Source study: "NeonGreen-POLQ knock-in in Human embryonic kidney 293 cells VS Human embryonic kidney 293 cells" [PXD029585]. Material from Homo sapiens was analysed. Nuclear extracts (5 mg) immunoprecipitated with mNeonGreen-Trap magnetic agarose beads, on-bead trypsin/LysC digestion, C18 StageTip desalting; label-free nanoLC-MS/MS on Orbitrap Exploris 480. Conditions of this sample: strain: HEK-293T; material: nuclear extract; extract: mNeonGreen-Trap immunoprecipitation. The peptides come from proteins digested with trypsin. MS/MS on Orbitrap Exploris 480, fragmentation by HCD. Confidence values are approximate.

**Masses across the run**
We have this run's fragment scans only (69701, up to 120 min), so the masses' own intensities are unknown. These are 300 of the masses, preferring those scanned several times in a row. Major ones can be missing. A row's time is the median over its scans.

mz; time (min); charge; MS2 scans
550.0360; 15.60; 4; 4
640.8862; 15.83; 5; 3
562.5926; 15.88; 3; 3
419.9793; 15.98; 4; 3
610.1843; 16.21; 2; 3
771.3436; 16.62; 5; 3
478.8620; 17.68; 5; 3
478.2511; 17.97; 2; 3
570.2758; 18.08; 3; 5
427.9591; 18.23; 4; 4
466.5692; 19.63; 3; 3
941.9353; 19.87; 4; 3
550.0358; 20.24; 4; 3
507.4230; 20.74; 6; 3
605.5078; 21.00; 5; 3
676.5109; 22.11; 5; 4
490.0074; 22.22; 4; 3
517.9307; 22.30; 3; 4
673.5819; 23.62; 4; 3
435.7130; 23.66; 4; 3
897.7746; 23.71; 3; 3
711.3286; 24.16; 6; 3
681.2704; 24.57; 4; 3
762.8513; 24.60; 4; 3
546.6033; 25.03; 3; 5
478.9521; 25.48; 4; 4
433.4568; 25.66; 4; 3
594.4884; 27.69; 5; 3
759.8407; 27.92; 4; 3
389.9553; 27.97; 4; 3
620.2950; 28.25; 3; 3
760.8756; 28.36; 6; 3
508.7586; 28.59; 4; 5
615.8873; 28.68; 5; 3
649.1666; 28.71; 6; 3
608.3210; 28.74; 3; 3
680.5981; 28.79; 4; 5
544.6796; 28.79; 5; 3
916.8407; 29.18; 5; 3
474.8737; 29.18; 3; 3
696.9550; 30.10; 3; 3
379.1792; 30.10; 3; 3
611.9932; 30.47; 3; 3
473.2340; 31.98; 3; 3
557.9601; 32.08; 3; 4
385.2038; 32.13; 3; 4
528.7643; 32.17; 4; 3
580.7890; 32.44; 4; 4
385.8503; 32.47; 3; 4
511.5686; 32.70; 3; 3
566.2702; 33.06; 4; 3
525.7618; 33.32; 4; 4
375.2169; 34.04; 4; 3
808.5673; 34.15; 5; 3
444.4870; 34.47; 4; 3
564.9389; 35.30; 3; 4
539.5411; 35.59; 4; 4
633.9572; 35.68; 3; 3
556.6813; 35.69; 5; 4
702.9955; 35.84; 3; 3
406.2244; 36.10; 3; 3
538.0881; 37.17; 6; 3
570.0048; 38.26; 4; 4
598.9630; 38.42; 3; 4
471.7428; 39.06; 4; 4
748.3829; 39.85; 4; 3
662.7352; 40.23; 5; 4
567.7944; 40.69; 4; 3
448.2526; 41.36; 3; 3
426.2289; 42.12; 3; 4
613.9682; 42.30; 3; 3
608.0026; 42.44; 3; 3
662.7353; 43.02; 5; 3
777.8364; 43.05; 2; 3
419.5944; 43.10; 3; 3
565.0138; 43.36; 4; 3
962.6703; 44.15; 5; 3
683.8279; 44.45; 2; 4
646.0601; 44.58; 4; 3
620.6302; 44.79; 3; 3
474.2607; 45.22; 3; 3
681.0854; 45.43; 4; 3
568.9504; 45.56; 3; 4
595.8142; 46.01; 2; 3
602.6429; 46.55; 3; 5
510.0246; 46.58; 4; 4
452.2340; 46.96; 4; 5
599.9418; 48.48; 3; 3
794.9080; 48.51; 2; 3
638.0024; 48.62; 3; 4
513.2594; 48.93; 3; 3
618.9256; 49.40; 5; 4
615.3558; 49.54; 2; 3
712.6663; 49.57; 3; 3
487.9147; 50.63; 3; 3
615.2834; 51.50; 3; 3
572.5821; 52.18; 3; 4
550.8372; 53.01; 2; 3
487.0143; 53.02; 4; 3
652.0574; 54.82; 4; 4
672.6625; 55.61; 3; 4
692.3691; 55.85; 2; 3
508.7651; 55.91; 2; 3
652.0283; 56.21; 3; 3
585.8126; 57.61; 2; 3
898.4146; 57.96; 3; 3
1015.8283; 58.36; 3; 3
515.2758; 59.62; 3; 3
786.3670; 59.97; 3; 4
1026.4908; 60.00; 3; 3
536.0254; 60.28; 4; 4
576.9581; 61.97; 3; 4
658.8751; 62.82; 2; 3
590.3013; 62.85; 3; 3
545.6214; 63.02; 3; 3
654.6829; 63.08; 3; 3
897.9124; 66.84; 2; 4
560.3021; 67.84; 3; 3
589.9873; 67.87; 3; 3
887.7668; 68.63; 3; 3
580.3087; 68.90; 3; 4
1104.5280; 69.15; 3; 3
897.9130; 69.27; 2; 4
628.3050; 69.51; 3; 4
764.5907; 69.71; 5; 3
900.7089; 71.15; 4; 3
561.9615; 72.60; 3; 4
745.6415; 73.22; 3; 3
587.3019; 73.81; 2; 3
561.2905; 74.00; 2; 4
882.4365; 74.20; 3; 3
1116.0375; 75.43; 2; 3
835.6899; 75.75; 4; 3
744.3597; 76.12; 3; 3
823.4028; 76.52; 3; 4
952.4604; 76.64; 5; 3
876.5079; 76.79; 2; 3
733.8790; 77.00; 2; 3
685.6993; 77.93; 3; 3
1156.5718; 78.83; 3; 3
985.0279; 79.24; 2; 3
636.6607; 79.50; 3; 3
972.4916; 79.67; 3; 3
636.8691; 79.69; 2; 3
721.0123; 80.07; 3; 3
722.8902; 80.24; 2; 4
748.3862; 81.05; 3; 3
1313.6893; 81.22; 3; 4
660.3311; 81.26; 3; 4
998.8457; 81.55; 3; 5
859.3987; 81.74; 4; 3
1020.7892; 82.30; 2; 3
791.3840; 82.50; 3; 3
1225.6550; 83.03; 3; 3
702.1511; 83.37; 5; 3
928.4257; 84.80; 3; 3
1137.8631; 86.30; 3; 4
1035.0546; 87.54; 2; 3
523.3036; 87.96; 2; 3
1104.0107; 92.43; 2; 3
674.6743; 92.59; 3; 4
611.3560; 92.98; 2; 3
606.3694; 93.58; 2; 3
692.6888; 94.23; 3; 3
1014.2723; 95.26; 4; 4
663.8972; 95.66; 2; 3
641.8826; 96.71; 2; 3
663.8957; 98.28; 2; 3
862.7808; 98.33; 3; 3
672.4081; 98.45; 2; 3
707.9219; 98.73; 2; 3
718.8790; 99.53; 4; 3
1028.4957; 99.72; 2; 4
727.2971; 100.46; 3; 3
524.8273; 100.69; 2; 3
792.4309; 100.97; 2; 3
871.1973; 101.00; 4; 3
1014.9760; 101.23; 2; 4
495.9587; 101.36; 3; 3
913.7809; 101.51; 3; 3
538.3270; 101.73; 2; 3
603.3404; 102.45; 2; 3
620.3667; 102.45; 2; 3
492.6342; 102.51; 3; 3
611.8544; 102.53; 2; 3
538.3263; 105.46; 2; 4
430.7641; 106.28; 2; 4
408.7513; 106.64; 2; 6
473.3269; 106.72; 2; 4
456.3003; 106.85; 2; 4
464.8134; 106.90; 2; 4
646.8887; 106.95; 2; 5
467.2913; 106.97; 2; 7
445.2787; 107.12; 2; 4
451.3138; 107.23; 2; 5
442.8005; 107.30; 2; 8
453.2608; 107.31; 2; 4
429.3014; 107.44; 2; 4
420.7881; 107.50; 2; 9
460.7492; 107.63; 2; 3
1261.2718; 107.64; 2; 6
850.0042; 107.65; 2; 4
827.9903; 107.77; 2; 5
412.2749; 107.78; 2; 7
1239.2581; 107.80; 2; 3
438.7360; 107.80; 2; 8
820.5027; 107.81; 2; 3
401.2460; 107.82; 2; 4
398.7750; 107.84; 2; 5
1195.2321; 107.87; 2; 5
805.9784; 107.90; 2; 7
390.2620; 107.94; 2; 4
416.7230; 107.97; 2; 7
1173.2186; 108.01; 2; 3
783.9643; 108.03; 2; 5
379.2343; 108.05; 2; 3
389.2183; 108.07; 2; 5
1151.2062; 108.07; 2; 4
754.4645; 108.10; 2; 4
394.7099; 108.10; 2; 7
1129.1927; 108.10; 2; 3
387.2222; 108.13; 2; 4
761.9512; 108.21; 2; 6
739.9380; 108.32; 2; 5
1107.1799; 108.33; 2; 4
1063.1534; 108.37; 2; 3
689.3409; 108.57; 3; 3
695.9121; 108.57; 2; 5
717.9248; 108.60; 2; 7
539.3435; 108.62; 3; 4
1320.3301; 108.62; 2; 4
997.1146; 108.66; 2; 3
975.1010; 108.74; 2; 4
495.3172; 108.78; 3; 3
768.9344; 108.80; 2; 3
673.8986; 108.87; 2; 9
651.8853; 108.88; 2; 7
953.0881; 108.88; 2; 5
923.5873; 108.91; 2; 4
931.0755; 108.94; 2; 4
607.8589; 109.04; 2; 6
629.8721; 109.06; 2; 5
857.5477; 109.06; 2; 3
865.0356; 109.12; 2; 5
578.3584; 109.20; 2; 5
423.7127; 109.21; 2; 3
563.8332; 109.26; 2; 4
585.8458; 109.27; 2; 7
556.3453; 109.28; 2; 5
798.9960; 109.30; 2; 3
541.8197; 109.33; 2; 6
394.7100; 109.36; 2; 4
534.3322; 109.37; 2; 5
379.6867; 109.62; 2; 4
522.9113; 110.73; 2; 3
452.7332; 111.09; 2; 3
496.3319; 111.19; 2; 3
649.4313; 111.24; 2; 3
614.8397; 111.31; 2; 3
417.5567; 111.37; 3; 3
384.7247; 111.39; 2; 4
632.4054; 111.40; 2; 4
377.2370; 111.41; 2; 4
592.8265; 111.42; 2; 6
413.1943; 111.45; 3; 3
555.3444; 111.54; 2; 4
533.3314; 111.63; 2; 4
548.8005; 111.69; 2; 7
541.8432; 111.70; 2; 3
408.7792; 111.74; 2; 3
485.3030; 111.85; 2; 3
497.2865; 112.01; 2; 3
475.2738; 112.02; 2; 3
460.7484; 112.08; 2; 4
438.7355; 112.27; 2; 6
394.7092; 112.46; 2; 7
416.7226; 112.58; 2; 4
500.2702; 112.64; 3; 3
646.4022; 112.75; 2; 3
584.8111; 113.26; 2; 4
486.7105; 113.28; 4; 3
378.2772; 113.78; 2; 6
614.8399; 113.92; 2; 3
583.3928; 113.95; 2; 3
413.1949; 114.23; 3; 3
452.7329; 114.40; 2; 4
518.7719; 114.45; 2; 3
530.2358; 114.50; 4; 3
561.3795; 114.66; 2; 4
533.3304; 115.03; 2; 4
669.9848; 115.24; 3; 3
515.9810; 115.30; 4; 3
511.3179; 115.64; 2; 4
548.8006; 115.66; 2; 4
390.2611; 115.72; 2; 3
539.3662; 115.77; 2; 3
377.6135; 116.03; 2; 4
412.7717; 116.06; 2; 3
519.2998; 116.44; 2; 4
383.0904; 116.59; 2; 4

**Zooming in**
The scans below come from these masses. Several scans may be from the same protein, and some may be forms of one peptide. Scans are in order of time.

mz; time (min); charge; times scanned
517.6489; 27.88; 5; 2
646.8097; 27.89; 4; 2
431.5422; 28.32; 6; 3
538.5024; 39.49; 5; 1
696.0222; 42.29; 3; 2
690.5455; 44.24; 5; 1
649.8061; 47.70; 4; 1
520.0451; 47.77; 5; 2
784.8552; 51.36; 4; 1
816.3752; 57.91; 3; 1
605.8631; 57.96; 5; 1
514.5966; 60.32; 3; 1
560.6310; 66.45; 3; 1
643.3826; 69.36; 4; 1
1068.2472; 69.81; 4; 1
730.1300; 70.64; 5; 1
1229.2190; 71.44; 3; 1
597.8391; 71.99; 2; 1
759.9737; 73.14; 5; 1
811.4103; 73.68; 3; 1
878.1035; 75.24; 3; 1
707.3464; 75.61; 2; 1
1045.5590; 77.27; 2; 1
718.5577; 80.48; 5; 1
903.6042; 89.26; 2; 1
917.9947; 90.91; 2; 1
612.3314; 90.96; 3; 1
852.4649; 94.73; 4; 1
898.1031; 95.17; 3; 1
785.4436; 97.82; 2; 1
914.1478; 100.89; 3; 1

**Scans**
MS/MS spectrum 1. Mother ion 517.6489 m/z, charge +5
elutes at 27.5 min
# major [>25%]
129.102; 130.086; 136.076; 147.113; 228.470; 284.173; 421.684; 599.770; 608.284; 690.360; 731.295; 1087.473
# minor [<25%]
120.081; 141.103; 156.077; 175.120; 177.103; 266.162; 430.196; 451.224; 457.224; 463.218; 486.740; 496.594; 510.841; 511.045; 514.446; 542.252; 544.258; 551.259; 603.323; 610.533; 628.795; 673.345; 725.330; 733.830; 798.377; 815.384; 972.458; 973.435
Fragment ions: 147.113 y(1) +K, 284.173 y(2) +H, 603.323 y(5) +GYV, 690.360 y(6) +S, 628.795 y(10)^2+, 457.224 y(11)^3+ +L, 430.196 b(7)^2+, 972.458 b(8) +I, 486.740 b(8)^2+, 608.284 b(10)^2+ +QD, 129.102 y(1)-H2O, 130.086 y(1)-NH3, 266.162 y(2)-H2O, 973.435 y(8)-NH3, 551.259 y(9)-H2O^2+, 733.830 y(12)-H2O^2+, 798.377 y(13)-NH3^2+, 421.684 b(7)-NH3^2+, 542.252 b(9)-NH3^2+, 599.770 b(10)-NH3^2+, 136.076 Y immonium
Match: KDTERNDIQDLHEYHSGYVHK (prob. 90%)

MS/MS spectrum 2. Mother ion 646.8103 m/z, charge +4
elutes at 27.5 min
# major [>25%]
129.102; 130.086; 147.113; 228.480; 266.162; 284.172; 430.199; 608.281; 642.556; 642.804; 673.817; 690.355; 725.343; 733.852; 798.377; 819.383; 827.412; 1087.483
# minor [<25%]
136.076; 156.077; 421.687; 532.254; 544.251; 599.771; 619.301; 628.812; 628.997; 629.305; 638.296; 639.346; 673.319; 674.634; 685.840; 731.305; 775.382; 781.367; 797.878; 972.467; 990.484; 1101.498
The same neutral mass as scan 1, in a different charge state and at about the same time. Recurring here: that scan's b(7)^2+, b(8), b(10)^2+, y(1), y(2) and y(6).
Fragment ions: 147.113 y(1) +K, 284.172 y(2) +H, 690.355 y(6), 827.412 y(7) +H, 990.484 y(8) +Y, 819.383 y(20)^3+, 430.199 b(7)^2+, 972.467 b(8) +I, 608.281 b(10)^2+ +QD, 797.878 b(13)^2+ +LHE, 532.254 b(13)^3+, 1101.498 b(18)^2+, 129.102 y(1)-H2O, 130.086 y(1)-NH3, 266.162 y(2)-H2O, 733.852 y(12)-H2O^2+, 798.377 y(13)-NH3^2+, 421.687 b(7)-NH3^2+, 599.771 b(10)-NH3^2+, 642.556 precursor-NH3^4+, 136.076 Y immonium, 642.804 precursor-NH3^4+ 13C
Match: KDTERNDIQDLHEYHSGYVHK (prob. 99%)

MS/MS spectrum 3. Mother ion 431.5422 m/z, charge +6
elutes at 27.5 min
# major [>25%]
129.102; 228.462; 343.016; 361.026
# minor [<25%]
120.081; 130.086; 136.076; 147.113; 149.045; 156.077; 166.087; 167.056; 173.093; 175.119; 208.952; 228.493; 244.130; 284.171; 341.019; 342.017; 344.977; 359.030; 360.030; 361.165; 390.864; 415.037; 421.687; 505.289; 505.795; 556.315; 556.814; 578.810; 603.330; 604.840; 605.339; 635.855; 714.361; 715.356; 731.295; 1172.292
The same neutral mass as scan 1, in a different charge state and at about the same time. The peaks in common include scan 1's y(1), y(2) and y(5).
Fragment ions: 147.113 y(1) +K, 284.171 y(2) +H, 603.330 y(5) +GYV, 244.130 b(2) +KD, 173.093 b(3)^2+ +T, 129.102 y(1)-H2O, 130.086 y(1)-NH3, 421.687 b(7)-NH3^2+, 136.076 Y immonium
Match: KDTERNDIQDLHEYHSGYVHK (prob. 90%)

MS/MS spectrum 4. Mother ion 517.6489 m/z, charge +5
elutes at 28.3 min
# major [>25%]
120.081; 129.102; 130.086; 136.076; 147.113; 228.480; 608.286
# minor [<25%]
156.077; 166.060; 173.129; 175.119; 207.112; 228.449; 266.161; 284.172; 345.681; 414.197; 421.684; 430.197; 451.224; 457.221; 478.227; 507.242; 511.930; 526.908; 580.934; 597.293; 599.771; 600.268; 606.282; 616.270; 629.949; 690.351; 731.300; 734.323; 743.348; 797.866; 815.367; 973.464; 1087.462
The same precursor as scan 1. Recurring here: that scan's b(7)^2+, b(10)^2+, y(1), y(2), y(6) and y(11)^3+.
Fragment ions: 147.113 y(1) +K, 284.172 y(2) +H, 690.351 y(6), 345.681 y(6)^2+, 457.221 y(11)^3+, 430.197 b(7)^2+, 608.286 b(10)^2+ +IQD, 797.866 b(13)^2+ +LHE, 129.102 y(1)-H2O, 130.086 y(1)-NH3, 266.161 y(2)-H2O, 973.464 y(8)-NH3, 734.323 y(12)-NH3^2+, 421.684 b(7)-NH3^2+, 478.227 b(8)-NH3^2+, 599.771 b(10)-NH3^2+, 136.076 Y immonium, 600.268 b(10)-NH3^2+ 13C
Match: KDTERNDIQDLHEYHSGYVHK (prob. 90%)

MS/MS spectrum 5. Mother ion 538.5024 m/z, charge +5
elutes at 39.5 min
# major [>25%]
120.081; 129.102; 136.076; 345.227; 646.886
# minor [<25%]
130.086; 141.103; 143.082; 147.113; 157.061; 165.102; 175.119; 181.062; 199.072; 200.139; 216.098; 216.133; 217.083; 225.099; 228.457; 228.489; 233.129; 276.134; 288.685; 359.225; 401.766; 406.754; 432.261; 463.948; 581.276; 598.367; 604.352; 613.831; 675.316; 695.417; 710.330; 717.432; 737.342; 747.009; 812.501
Fragment ions: 147.113 y(1) +K, 812.501 y(7), 406.754 y(7)^2+, 598.367 y(11)^2+, 646.886 y(12)^2+ +P, 695.417 y(13)^2+ +P, 463.948 y(13)^3+, 143.082 b(2) +AA, 129.102 y(1)-H2O, 130.086 y(1)-NH3, 120.081 F immonium
Match: AADEDVFRKPGLPPPASKPLRPTTK (prob. 90%)

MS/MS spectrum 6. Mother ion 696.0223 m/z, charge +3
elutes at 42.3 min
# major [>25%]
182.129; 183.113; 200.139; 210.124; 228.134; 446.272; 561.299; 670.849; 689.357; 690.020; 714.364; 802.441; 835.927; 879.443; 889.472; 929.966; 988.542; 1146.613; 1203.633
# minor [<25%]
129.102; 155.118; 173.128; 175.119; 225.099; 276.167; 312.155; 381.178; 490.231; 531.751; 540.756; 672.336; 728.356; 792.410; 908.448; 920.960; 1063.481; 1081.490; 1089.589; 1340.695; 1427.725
Fragment ions: 175.119 y(1) +R, 276.167 y(2) +T, 446.272 y(4) +AV, 561.299 y(5) +D, 689.357 y(6) +Q, 802.441 y(7) +L, 889.472 y(8) +S, 988.542 y(9) +V, 1089.589 y(10) +T, 1146.613 y(11) +G, 1203.633 y(12) +G, 1340.695 y(13) +H, 670.849 y(13)^2+, 1427.725 y(14) +S, 714.364 y(14)^2+, 792.410 y(16)^2+ +GV, 835.927 y(17)^2+ +S, 879.443 y(18)^2+ +S, 929.966 y(19)^2+ +T, 228.134 b(2) +QV, 672.336 y(6)-NH3, 920.960 y(19)-H2O^2+, 210.124 b(2)-H2O, 312.155 b(3)-NH3, 728.356 b(8)-H2O, 490.231 b(11)-H2O^2+, 1081.490 b(12)-NH3, 540.756 b(12)-H2O^2+, 200.139 a(2), 690.020 precursor-H2O^3+, 225.099 internal-SH
Match: QVTSSGVSHGGTVSLQDAVTR (prob. 99%)

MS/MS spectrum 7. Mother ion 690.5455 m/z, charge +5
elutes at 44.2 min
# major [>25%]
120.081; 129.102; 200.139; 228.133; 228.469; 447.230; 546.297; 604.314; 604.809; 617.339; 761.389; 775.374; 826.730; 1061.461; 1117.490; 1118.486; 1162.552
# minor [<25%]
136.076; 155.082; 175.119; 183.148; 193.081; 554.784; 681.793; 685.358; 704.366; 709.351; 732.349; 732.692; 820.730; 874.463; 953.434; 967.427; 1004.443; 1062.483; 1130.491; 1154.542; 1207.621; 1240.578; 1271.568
Fragment ions: 175.119 y(1) +R, 447.230 y(4) +GSQ, 546.297 y(5) +V, 617.339 y(6) +A, 704.366 y(7) +S, 761.389 y(8) +G, 874.463 y(9) +L, 228.133 b(2) +NL, 554.784 b(9)^2+, 1207.621 b(10) +V, 604.314 b(10)^2+, 732.349 b(19)^3+, 1162.552 b(20)^2+ +E, 775.374 b(20)^3+, 826.730 b(22)^3+ +PG, 200.139 a(2), 155.082 internal-PG, 136.076 Y immonium
Match: NLSYHVHKEVPGADRYQEAEPGPLGSAVGSQR (prob. 90%)

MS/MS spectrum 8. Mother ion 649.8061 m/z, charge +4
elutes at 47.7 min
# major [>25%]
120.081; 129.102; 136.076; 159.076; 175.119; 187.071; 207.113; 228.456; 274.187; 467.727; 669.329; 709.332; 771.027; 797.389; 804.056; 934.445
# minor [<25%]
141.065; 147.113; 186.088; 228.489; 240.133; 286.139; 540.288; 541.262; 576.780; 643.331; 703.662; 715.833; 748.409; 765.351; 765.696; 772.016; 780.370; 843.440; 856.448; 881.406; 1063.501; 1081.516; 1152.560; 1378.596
Fragment ions: 175.119 y(1) +R, 274.187 y(2) +V, 540.288 y(4) +HE, 669.329 y(5) +E, 797.389 y(6) +Q, 934.445 y(7) +H, 467.727 y(7)^2+, 1081.516 y(8) +F, 541.262 y(8)^2+, 1152.560 y(9) +A, 576.780 y(9)^2+, 715.833 y(11)^2+ +FM, 1063.501 y(17)^2+, 709.332 y(17)^3+, 771.027 y(19)^3+ +GQ, 804.056 y(20)^3+ +V, 187.071 b(2) +DA, 286.139 b(3) +V, 780.370 y(6)-NH3, 159.076 a(2), 186.088 internal-GQ, 120.081 F immonium
Match: DAVGQPPRETDFMAFHQEHEVR (prob. 99%)

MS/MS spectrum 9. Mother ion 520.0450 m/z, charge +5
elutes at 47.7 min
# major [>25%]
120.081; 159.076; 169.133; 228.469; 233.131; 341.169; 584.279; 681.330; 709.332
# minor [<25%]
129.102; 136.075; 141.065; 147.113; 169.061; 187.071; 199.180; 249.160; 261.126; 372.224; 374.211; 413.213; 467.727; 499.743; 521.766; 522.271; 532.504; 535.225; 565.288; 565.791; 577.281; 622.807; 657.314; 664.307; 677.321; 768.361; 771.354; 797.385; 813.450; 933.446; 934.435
Same neutral mass as scan 8, in a different charge state and at about the same time. The peaks in common include that scan's b(2), y(6), y(7)^2+ and y(17)^3+.
Fragment ions: 797.385 y(6), 467.727 y(7)^2+ +H, 709.332 y(17)^3+, 187.071 b(2) +DA, 657.314 b(12)^2+, 522.271 y(4)-H2O, 169.061 b(2)-H2O, 933.446 b(9)-NH3, 159.076 a(2), 120.081 F immonium
Match: DAVGQPPRETDFMAFHQEHEVR (prob. 60%); else another sequence or form (prob. 40%)

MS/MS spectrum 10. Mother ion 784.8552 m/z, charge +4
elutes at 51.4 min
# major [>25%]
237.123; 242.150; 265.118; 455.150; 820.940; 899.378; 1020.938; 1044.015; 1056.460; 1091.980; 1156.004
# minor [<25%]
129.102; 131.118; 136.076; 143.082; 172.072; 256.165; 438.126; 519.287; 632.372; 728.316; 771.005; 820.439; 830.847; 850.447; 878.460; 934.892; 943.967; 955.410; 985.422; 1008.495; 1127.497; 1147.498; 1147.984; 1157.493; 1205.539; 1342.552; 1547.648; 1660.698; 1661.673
Fragment ions: 519.287 y(4), 632.372 y(5) +L, 1342.552 y(12), 1660.698 y(15) +NGF, 830.847 y(15)^2+, 899.378 y(16)^2+ +H, 934.892 y(17)^2+ +A, 985.422 y(18)^2+ +T, 1020.938 y(19)^2+ +A, 1056.460 y(20)^2+ +A, 1091.980 y(21)^2+ +A, 728.316 y(21)^3+, 1127.497 y(22)^2+ +A, 1156.004 y(23)^2+ +G, 771.005 y(23)^3+, 1205.539 y(24)^2+ +V, 143.082 b(2) +AA, 256.165 b(3) +I, 129.102 y(1)-H2O, 1147.498 y(23)-NH3^2+, 172.072 internal-GN, 242.150 internal-IQ
Match: AAIQGNGDVGAAAATAHNGFSCS(-18.01)NCSM(+15.99)LSERK (prob. 15%); else AAIQGNGDVGAAAATAHNGFS(-18.01)CSNCSM(+15.99)LSERK (prob. 15%); else AAIQGNGDVGAAAATAHNGFSCSNCS(-18.01)M(+15.99)LSERK (prob. 10%); else another sequence or form (prob. 60%)

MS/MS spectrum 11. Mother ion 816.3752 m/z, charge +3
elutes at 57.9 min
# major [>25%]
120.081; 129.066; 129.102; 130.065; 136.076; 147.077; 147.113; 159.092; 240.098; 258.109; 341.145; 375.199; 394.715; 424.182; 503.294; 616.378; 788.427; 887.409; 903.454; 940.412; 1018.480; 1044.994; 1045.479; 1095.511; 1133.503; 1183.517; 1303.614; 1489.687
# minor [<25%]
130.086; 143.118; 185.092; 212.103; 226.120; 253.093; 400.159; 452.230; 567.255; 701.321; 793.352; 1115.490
Fragment ions: 147.113 y(1) +K, 375.199 y(4) +GGN, 503.294 y(5) +K, 616.378 y(6) +L, 788.427 y(8) +GD, 394.715 y(8)^2+, 903.454 y(9) +D, 452.230 y(9)^2+, 1018.480 y(10) +D, 1133.503 y(11) +D, 567.255 y(11)^2+, 1303.614 y(13) +GL, 1489.687 y(14) +W, 887.409 y(16)^2+ +HF, 1044.994 y(19)^2+ +TVD, 1095.511 y(20)^2+ +T, 258.109 b(2) +EQ, 129.102 y(1)-H2O, 130.086 y(1)-NH3, 1115.490 y(11)-H2O, 240.098 b(2)-H2O, 341.145 b(3)-H2O, 793.352 b(7)-H2O, 940.412 b(8)-H2O, 1183.517 b(10)-H2O, 253.093 internal-DH, 400.159 internal-DHF, 120.081 F immonium, 159.092 W immonium
Match: EQTTVDHFWGLDDDGDLKGGNK (prob. 99%)

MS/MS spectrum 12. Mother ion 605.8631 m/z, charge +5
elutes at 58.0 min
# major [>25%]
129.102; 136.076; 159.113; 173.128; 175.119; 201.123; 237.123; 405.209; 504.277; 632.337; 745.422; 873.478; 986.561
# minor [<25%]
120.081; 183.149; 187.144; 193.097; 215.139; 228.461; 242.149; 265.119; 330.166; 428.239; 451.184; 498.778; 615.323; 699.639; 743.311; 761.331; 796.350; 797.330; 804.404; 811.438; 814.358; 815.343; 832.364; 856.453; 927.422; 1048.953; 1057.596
Fragment ions: 175.119 y(1) +R, 811.438 y(6), 927.422 y(15)^2+, 1048.953 y(17)^2+ +NE, 699.639 y(17)^3+, 265.119 b(2) +TY, 451.184 b(4) +AD, 237.123 a(2), 136.076 Y immonium
Match: TYADYESVNECM(+15.99)E(-18.01)GVCKMYEEHLKR (prob. 15%); else TYADYESVNECME(-18.01)GVCKM(+15.99)YEEHLKR (prob. 10%); else another sequence or form (prob. 75%)

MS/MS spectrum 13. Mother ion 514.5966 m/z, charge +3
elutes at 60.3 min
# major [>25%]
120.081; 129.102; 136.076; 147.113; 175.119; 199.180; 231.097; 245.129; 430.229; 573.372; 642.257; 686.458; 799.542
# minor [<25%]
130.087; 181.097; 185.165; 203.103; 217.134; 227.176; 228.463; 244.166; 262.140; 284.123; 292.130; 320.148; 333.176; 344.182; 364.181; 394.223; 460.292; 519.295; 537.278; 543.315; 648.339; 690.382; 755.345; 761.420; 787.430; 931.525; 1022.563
Fragment ions: 147.113 y(1) +K, 262.140 y(2) +D, 333.176 y(3) +A, 430.229 y(4) +P, 543.315 y(5) +I, 690.382 y(6) +F, 787.430 y(7) +P, 394.223 y(7)^2+, 642.257 b(6), 755.345 b(7) +L, 129.102 y(1)-H2O, 130.087 y(1)-NH3, 284.123 internal-PAD, 120.081 F immonium
Match: FNGHDALPFIPADK (prob. 99%)
Probable co-eluting peptide: TEIIILATR/2 at m/z 515.32, with 175.119 y(1), 231.097 b(2), 344.182 b(3), 573.372 y(5), 686.458 y(6), 799.542 y(7)

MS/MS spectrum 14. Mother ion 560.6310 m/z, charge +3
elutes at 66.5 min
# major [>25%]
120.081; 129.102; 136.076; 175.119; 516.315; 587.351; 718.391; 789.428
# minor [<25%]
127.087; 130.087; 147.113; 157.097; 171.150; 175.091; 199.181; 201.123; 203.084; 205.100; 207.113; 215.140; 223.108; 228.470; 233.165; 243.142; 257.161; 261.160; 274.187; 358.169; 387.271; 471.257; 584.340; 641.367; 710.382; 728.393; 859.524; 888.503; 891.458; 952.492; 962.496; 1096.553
Fragment ions: 175.119 y(1) +R, 274.187 y(2) +V, 387.271 y(3) +L, 516.315 y(4) +E, 587.351 y(5) +A, 718.391 y(6) +M, 789.428 y(7) +A, 952.492 y(8) +Y, 1096.553 y(10) +GS, 358.169 b(3) +NKD, 471.257 b(4) +L, 584.340 b(5) +I, 641.367 b(6) +G, 728.393 b(7) +S, 891.458 b(8) +Y, 962.496 b(9) +A, 257.161 y(2)-NH3, 710.382 b(7)-H2O, 175.091 internal-AM-CO, 203.084 internal-AM, 136.076 Y immonium
Match: NKDLIGSYAMAELVR (prob. 99%)

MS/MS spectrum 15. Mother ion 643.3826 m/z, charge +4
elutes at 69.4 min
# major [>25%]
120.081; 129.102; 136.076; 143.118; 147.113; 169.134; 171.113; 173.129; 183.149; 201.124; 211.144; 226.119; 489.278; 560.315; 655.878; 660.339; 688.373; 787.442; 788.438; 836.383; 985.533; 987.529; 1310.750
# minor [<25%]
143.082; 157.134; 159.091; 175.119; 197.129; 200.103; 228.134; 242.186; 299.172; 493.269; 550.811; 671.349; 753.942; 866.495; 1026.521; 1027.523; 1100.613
Fragment ions: 147.113 y(1) +K, 660.339 y(6), 788.438 y(7) +K, 987.529 y(9) +AQ, 1100.613 y(10) +I, 550.811 y(10)^2+, 1310.750 y(12) +PL, 655.878 y(12)^2+, 753.942 y(14)^2+ +PV, 866.495 y(16)^2+ +PQ, 171.113 b(2) +GI, 299.172 b(3) +Q, 129.102 y(1)-H2O, 143.118 a(2)
Match: GIQSILKVPQPVPLIAQKPVGEMK (prob. 90%)

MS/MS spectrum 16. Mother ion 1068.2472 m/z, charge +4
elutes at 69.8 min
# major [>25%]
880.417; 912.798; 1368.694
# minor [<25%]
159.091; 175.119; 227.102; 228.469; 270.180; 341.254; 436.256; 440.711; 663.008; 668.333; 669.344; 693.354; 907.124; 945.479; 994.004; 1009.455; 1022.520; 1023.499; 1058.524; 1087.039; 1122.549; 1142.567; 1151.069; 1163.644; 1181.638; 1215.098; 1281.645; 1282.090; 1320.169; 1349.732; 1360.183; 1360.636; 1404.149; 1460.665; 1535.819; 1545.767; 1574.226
Fragment ions: 175.119 y(1) +R, 668.333 y(6), 880.417 y(8) +PD, 440.711 y(8)^2+, 1009.455 y(9) +E, 1122.549 y(10) +L, 1058.524 b(9), 1460.665 b(27)^2+, 1215.098 b(22)-H2O^2+, 270.180 a(3)
Match: SLPERFQAEPYGLEDDTRSLAADDEGGPELEPDYGTATR at M+2 (prob. 60%); else another sequence or form (prob. 40%)

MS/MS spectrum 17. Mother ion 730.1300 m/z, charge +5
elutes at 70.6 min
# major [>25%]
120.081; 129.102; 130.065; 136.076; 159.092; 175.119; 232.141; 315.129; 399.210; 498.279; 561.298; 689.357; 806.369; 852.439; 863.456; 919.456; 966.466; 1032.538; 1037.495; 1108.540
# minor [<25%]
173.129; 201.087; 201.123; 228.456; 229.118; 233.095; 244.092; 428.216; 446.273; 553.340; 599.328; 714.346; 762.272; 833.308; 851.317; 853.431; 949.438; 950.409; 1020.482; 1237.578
Fragment ions: 175.119 y(1) +R, 399.210 y(3) +SH, 498.279 y(4) +V, 599.328 y(5) +T, 120.081 F immonium, 136.076 Y immonium, 159.092 W immonium
Match: EGNELYHCVIYLAPGDYHCFHSPTDWTVSHR (prob. 60%); else another sequence or form (prob. 40%)
Probable co-eluting peptide: AENLLLDADMNIK/2 at m/z 730.37, with 201.087 b(2), 315.129 b(3), 428.216 b(4), 806.369 y(7), 919.456 y(8), 1032.538 y(9)

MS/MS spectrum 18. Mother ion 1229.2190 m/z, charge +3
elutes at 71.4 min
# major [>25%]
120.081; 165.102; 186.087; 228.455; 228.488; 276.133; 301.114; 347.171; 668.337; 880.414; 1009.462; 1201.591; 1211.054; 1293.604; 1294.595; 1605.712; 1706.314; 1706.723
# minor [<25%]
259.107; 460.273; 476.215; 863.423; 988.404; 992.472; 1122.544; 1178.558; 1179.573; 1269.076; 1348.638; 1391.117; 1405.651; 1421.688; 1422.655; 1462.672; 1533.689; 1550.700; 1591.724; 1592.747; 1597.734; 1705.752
Fragment ions: 668.337 y(6), 880.414 y(8) +PD, 1009.462 y(9) +E, 1122.544 y(10) +L, 1348.638 y(12) +PE, 1405.651 y(13) +G, 1462.672 y(14) +G, 1591.724 y(15) +E, 1706.723 y(16) +D, 1211.054 y(23)^2+, 1605.712 y(30)^2+, 276.133 b(2) +FQ, 347.171 b(3) +A, 476.215 b(4) +E, 1705.752 b(32)^2+, 165.102 y(3)-H2O^2+, 259.107 b(2)-NH3, 120.081 F immonium
Match: FQAEPYGLEDDTRSLAADDEGGPELEPDYGTATR (prob. 90%)

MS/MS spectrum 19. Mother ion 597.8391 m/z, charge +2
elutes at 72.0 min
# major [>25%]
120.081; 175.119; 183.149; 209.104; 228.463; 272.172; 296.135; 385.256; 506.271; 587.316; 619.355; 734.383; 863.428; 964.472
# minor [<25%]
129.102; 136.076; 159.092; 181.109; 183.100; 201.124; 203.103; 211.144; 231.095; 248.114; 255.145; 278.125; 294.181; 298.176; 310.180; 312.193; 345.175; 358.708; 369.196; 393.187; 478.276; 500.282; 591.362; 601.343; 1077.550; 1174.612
Fragment ions: 175.119 y(1) +R, 587.316 y(5)-H2O, 136.076 Y immonium
Match: LYLSLLTESR (prob. 25%); else another sequence or form (prob. 75%)
Probable co-eluting peptide: HASPILPITEFSDIPR/3 at m/z 598.32, with 209.104 b(2), 272.172 y(2), 296.135 b(3), 385.256 y(3), 393.187 b(4), 500.282 y(4), 506.271 b(5), 619.355 b(6), 734.383 y(6), 863.428 y(7), 964.472 y(8), 1077.550 y(9), 1174.612 y(10)

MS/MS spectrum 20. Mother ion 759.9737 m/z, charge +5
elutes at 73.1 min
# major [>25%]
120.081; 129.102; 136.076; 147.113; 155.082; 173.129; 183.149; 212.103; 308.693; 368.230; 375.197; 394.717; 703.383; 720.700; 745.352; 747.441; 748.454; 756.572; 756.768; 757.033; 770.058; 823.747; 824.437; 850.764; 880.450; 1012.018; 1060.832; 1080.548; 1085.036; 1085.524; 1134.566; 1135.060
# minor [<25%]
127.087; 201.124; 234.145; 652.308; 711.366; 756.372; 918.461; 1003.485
Against scan 11, this peptide measures about 1348.73 Da heavier. Shared peaks include that scan's y(1), y(4) and y(8)^2+.
Fragment ions: 147.113 y(1) +K, 375.197 y(4) +GGN, 308.693 y(6)^2+ +LK, 394.717 y(8)^2+ +GD, 652.308 y(13)^2+, 745.352 y(14)^2+ +W, 1080.548 b(9), 1012.018 b(17)^2+, 720.700 b(18)^3+ +H, 850.764 b(21)^3+ +FWG, 1003.485 b(25)^3+, 1060.832 b(27)^3+ +GD, 129.102 y(1)-H2O, 756.372 precursor-H2O^5+, 756.572 precursor-NH3^5+, 120.081 F immonium, 756.768 precursor-NH3^5+ 13C
Match: RPPVLDESWIREQTTVDHFWGLDDDGDLKGGNK (prob. 90%)

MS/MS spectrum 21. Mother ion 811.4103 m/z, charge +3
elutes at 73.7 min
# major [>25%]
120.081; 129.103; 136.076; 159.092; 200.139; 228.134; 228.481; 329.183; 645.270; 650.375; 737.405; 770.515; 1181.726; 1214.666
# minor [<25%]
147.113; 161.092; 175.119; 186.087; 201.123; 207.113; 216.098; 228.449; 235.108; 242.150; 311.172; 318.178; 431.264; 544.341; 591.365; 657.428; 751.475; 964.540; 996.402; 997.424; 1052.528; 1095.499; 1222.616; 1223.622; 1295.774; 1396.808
Fragment ions: 147.113 y(1) +K, 1214.666 y(11), 1052.528 y(20)^2+, 242.150 b(3) +GAL, 329.183 b(4) +S, 129.103 y(1)-H2O, 311.172 b(4)-H2O, 120.081 F immonium
Match: GALSPGGFDDSTLPLVDKSLEGEK (prob. 60%); else another sequence or form (prob. 40%)

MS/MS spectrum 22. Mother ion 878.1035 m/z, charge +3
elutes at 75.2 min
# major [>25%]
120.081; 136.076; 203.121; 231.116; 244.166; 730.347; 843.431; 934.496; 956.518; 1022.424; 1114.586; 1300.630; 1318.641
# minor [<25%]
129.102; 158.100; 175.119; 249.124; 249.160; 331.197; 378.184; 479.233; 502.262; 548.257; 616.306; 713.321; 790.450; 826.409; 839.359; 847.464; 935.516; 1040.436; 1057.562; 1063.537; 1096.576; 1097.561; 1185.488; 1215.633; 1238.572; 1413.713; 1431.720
Fragment ions: 175.119 y(1) +R, 847.464 y(9), 934.496 y(10) +S, 1063.537 y(11) +E, 1238.572 b(11), 249.160 a(2), 120.081 F immonium, 136.076 Y immonium
Match: LYSQDKTGMVDFALESGGGSILSTR (prob. 90%)

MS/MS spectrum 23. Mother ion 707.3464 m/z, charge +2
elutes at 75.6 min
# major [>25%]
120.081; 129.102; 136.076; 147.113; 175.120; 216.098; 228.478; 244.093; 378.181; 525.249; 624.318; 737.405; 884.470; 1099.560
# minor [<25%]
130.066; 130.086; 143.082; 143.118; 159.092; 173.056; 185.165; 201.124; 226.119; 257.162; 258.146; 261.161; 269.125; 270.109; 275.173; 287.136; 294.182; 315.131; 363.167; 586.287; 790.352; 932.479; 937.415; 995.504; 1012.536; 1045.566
Fragment ions: 147.113 y(1) +K, 275.173 y(2) +Q, 378.181 y(3) +C, 525.249 y(4) +F, 624.318 y(5) +V, 737.405 y(6) +L, 884.470 y(7) +F, 1012.536 y(8) +Q, 1099.560 y(9) +S, 173.056 b(2) +GD, 244.093 b(3) +A, 315.131 b(4) +A, 129.102 y(1)-H2O, 130.086 y(1)-NH3, 257.162 y(2)-H2O, 258.146 y(2)-NH3, 995.504 y(8)-NH3, 216.098 a(3), 287.136 a(4), 143.082 internal-AA, 261.161 internal-FL, 363.167 internal-SQF, 120.081 F immonium
Match: GDAASQFLVFCQK (prob. 99%)

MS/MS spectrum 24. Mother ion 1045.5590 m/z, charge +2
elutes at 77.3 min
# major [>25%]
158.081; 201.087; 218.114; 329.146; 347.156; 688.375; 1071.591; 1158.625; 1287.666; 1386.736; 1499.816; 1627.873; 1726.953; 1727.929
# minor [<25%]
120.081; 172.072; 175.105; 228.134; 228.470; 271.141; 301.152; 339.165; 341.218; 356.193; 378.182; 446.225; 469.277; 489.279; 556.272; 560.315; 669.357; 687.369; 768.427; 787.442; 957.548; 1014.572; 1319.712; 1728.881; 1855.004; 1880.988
Fragment ions: 1319.712 y(12), 378.182 b(3)-H2O, 120.081 F immonium
Match: FTFLYVGDQLHLNPQVAK (prob. 60%); else another sequence or form (prob. 40%)

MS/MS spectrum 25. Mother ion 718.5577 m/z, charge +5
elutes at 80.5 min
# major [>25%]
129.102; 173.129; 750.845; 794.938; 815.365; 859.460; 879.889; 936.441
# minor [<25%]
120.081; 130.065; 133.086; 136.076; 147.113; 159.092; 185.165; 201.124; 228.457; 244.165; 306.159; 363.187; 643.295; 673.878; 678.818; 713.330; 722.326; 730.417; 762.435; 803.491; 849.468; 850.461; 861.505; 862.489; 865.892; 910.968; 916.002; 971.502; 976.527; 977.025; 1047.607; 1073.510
Fragment ions: 147.113 y(1) +K, 363.187 y(3) +SE, 673.878 y(11)^2+, 730.417 y(12)^2+ +L, 794.938 y(13)^2+ +E, 859.460 y(14)^2+ +E, 916.002 y(15)^2+ +I, 1073.510 b(9), 643.295 b(11)^2+ +PD, 678.818 b(12)^2+ +A, 750.845 b(14)^2+ +SG, 815.365 b(15)^2+ +E, 879.889 b(16)^2+ +E, 129.102 y(1)-H2O, 850.461 y(14)-H2O^2+, 713.330 b(13)-H2O^2+, 173.129 internal-SL-CO, 201.124 internal-SL, 159.092 W immonium
Match: HRDEVVAEHPDASGEEIEELLRSQWSLLSEK (prob. 90%)

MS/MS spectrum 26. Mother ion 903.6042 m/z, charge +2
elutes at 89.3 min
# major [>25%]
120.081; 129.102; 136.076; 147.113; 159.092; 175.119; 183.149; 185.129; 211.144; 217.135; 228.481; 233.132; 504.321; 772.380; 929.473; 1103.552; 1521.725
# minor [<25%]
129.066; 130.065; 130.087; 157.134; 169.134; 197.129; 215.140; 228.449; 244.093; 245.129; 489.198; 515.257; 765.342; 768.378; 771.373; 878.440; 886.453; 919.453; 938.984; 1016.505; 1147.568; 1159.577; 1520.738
Fragment ions: no assignments
Match: unknown

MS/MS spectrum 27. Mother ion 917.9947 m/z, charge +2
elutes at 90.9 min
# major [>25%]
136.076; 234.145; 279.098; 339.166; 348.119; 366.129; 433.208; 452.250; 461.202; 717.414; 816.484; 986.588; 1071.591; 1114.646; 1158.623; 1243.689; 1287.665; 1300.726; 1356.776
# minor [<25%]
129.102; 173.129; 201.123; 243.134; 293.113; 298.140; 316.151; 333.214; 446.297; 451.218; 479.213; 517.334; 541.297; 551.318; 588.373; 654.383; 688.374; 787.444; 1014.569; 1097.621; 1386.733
Fragment ions: 234.145 y(2) +SK, 333.214 y(3) +V, 446.297 y(4) +L, 517.334 y(5) +A, 588.373 y(6) +A, 717.414 y(7) +E, 816.484 y(8) +V, 986.588 y(10) +GL, 1114.646 y(11) +Q, 1243.689 y(12) +E, 1356.776 y(13) +L, 279.098 b(2) +YD, 366.129 b(3) +S, 479.213 b(4) +L, 129.102 y(1)-H2O, 1097.621 y(11)-NH3, 348.119 b(3)-H2O, 461.202 b(4)-H2O, 451.218 a(4), 173.129 internal-SL-CO, 201.123 internal-SL, 243.134 internal-LE, 298.140 internal-DSL-H2O, 316.151 internal-DSL, 136.076 Y immonium
Match: YDSLLEQGLVEAALVSK (prob. 99%)

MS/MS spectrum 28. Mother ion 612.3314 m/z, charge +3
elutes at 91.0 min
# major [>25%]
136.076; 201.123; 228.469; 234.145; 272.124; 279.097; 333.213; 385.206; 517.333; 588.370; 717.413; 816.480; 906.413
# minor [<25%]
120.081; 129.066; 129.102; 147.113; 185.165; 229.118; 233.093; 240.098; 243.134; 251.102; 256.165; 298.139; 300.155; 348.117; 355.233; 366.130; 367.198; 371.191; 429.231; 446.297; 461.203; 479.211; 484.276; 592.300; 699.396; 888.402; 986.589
Same neutral mass as scan 27, at another charge and at about the same time. Shared peaks include that scan's y(2), y(3), y(4), y(5), y(6), y(7), y(8) and y(10).
Fragment ions: 147.113 y(1) +K, 234.145 y(2) +S, 333.213 y(3) +V, 446.297 y(4) +L, 517.333 y(5) +A, 588.370 y(6) +A, 717.413 y(7) +E, 816.480 y(8) +V, 986.589 y(10) +GL, 279.097 b(2) +YD, 366.130 b(3) +S, 479.211 b(4) +L, 592.300 b(5) +L, 906.413 b(8) +EQG, 129.102 y(1)-H2O, 699.396 y(7)-H2O, 348.117 b(3)-H2O, 461.203 b(4)-H2O, 888.402 b(8)-H2O, 251.102 a(2), 201.123 internal-SL, 229.118 internal-VE, 243.134 internal-LE, 256.165 internal-AAL, 272.124 internal-EAA, 300.155 internal-VEA, 355.233 internal-AALV, 371.191 internal-LEQ, 385.206 internal-EAAL, 429.231 internal-DSLL, 484.276 internal-LLEQ, 136.076 Y immonium
Match: YDSLLEQGLVEAALVSK (prob. 99%)

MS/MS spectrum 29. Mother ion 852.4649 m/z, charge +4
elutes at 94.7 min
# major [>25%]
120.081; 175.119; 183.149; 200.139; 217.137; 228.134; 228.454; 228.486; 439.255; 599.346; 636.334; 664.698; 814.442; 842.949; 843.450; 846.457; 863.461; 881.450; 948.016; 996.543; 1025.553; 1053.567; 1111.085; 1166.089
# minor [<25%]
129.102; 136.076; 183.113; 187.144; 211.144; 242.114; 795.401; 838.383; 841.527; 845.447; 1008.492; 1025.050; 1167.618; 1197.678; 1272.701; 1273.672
Fragment ions: 175.119 y(1) +R, 1197.678 y(10), 599.346 y(10)^2+, 814.442 y(14)^2+, 842.949 y(15)^2+ +G, 948.016 y(17)^2+ +PL, 996.543 y(18)^2+ +P, 664.698 y(18)^3+, 1025.050 y(19)^2+ +G, 1053.567 y(20)^2+ +G, 1111.085 y(21)^2+ +D, 1167.618 y(22)^2+ +L, 1272.701 y(24)^2+ +PL, 228.134 b(2) +QV, 863.461 b(9), 845.447 b(9)-H2O, 200.139 a(2), 183.149 internal-LP-CO, 211.144 internal-LP, 439.255 internal-PLLD, 120.081 F immonium, 843.450 y(15)^2+ 13C, 1025.553 y(19)^2+ 13C
Match: QVPVGPDGLPLLDGGPPLGPFADGALDRHFLLR (prob. 90%)

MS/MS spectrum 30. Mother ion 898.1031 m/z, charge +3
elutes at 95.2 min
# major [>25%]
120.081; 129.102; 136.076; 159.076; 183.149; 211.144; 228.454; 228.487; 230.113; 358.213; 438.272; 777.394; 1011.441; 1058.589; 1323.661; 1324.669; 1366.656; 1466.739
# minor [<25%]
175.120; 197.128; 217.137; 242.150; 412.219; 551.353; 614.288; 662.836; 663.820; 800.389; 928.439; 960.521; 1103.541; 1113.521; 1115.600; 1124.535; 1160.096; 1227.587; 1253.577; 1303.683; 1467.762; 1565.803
Fragment ions: 1011.441 y(8), 1124.535 y(9) +I, 1253.577 y(10) +E, 1366.656 y(11) +L, 800.389 b(7), 928.439 b(8) +Q, 1113.521 b(10) +GQ, 1227.587 b(11) +N, 614.288 b(11)^2+, 663.820 b(12)^2+ +V, 129.102 y(1)-H2O, 120.081 F immonium
Match: ARDINTEQGQNVLEILQDCFEEK (prob. 90%)

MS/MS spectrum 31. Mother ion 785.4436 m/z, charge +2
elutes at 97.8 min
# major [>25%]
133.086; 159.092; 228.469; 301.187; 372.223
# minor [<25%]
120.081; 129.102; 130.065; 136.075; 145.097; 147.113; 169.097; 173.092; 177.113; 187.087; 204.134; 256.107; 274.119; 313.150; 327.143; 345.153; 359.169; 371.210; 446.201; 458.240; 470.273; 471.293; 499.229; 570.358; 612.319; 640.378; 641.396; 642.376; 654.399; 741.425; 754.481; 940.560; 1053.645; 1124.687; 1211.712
Fragment ions: 147.113 y(1) +K, 204.134 y(2) +G, 301.187 y(3) +P, 372.223 y(4) +A, 471.293 y(5) +V, 570.358 y(6) +V, 641.396 y(7) +A, 754.481 y(8) +L, 940.560 y(9) +W, 1053.645 y(10) +L, 1124.687 y(11) +A, 1211.712 y(12) +S, 173.092 b(2) +TA, 359.169 b(3) +W, 446.201 b(4) +S, 129.102 y(1)-H2O, 499.229 b(5)-H2O, 612.319 b(6)-H2O, 145.097 a(2), 169.097 internal-AP, 256.107 internal-WS-H2O, 274.119 internal-WS, 327.143 internal-AWS-H2O, 345.153 internal-AWS, 371.210 internal-ALW, 458.240 internal-WSAL, 470.273 internal-WLAV, 159.092 W immonium
Match: TAWSALWLAVVAPGK (prob. 99%)

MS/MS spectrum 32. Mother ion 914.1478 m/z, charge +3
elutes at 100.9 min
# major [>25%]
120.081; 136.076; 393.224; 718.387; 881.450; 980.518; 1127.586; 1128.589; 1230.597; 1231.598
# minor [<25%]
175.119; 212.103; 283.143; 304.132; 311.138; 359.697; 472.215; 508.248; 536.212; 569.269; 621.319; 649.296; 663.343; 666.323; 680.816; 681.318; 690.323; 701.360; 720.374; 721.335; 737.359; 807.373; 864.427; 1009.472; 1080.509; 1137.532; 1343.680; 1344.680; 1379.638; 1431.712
Against scan 29, the neutral mass is about 666.41 Da lighter. Recurring here: that scan's y(1). Moved by the same mass, divided by the ion's charge: scan 29's y(18)^2+ to 663.343 (y(13)^2+ here), y(20)^2+ to 720.374 (y(15)^2+ here).
Fragment ions: 175.119 y(1) +R, 864.427 y(8), 663.343 y(13)^2+, 720.374 y(15)^2+ +GG, 120.081 F immonium
Match: QVPVGPDGLPLLDGGPPLGPFADGALDR (prob. 60%); else another sequence or form (prob. 40%)
Probable co-eluting peptide: YFAGNLASGGAAGATSLCFVYPLDFAR/3 at m/z 913.78, with 311.138 b(2), 393.224 y(3), 508.248 y(4), 666.323 b(6), 718.387 y(6), 737.359 b(7), 881.450 y(7), 980.518 y(8), 1009.472 b(11), 1080.509 b(12), 1127.586 y(9), 1137.532 b(13), 1230.597 y(10), 1343.680 y(11)

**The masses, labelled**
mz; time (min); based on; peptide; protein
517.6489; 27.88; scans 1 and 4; KDTERNDIQDLHEYHSGYVHK; SETX
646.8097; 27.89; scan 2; KDTERNDIQDLHEYHSGYVHK; SETX
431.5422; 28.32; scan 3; KDTERNDIQDLHEYHSGYVHK; SETX
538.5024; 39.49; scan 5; AADEDVFRKPGLPPPASKPLRPTTK; SETX
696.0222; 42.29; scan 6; QVTSSGVSHGGTVSLQDAVTR; SUN1
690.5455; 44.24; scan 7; NLSYHVHKEVPGADRYQEAEPGPLGSAVGSQR; ARVCF
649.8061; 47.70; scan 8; DAVGQPPRETDFMAFHQEHEVR; SUN1
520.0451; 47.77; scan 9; DAVGQPPRETDFMAFHQEHEVR (uncertain); SUN1, if the peptide is right
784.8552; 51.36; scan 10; AAIQGNGDVGAAAATAHNGFSCS(-18.01)NCSM(+15.99)LSERK (only a guess); SUN1, if the peptide is right
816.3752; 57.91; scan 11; EQTTVDHFWGLDDDGDLKGGNK; SUN1
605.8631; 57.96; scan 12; TYADYESVNECM(+15.99)E(-18.01)GVCKMYEEHLKR (only a guess); ERH, if the peptide is right
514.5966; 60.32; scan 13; FNGHDALPFIPADK; NSD2
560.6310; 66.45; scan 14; NKDLIGSYAMAELVR; ARVCF
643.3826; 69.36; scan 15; GIQSILKVPQPVPLIAQKPVGEMK; SETX
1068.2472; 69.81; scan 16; SLPERFQAEPYGLEDDTRSLAADDEGGPELEPDYGTATR at M+2 (uncertain); ARVCF, if the peptide is right
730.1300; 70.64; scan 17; EGNELYHCVIYLAPGDYHCFHSPTDWTVSHR (uncertain); PISD, if the peptide is right
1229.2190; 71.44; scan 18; FQAEPYGLEDDTRSLAADDEGGPELEPDYGTATR; ARVCF
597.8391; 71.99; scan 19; LYLSLLTESR (only a guess); ARVCF, if the peptide is right
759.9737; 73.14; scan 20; RPPVLDESWIREQTTVDHFWGLDDDGDLKGGNK; SUN1
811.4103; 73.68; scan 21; GALSPGGFDDSTLPLVDKSLEGEK (uncertain); ARVCF, if the peptide is right
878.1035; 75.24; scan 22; LYSQDKTGMVDFALESGGGSILSTR; SUN1
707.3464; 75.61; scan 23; GDAASQFLVFCQK; NSD2
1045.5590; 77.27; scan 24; FTFLYVGDQLHLNPQVAK (uncertain); NSD2, if the peptide is right
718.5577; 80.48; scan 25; HRDEVVAEHPDASGEEIEELLRSQWSLLSEK; NSD2
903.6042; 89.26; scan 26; unknown; -
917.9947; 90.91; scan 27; YDSLLEQGLVEAALVSK; NSD2
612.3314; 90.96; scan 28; YDSLLEQGLVEAALVSK; NSD2
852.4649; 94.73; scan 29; QVPVGPDGLPLLDGGPPLGPFADGALDRHFLLR; ARVCF
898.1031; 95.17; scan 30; ARDINTEQGQNVLEILQDCFEEK; CENPC
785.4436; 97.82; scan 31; TAWSALWLAVVAPGK; SUN1
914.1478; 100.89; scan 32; QVPVGPDGLPLLDGGPPLGPFADGALDR (uncertain); ARVCF, if the peptide is right

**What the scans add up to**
- Scans 1, 2, 3, 4, 5 and 15: 3 peptides of Probable helicase senataxin (SETX, Q7Z333). These scans cover residues 1573-1597, 1630-1653 and 1823-1843 of its 2677 residues.
- Scans 6, 8, 11, 20, 22 and 31: 6 peptides of SUN domain-containing protein 1 (SUN1, O94901). These scans cover residues 110-163, 240-254, 413-434 and 605-629 of its 785 residues. Scans 9 and 10 may belong here too.
- Scans 7, 14, 18 and 29: 4 peptides of Splicing regulator ARVCF (ARVCF, O00192). These scans cover residues 138-170, 254-287, 577-608 and 742-756 of its 962 residues. Scans 16, 19, 21 and 32 may belong here too.
- Scans 13, 23, 25, 27 and 28: 4 peptides of Histone-lysine N-methyltransferase NSD2 (NSD2, O96028). These scans cover residues 65-78, 175-191 and 454-497 of its 1365 residues. Scan 24 may belong here too.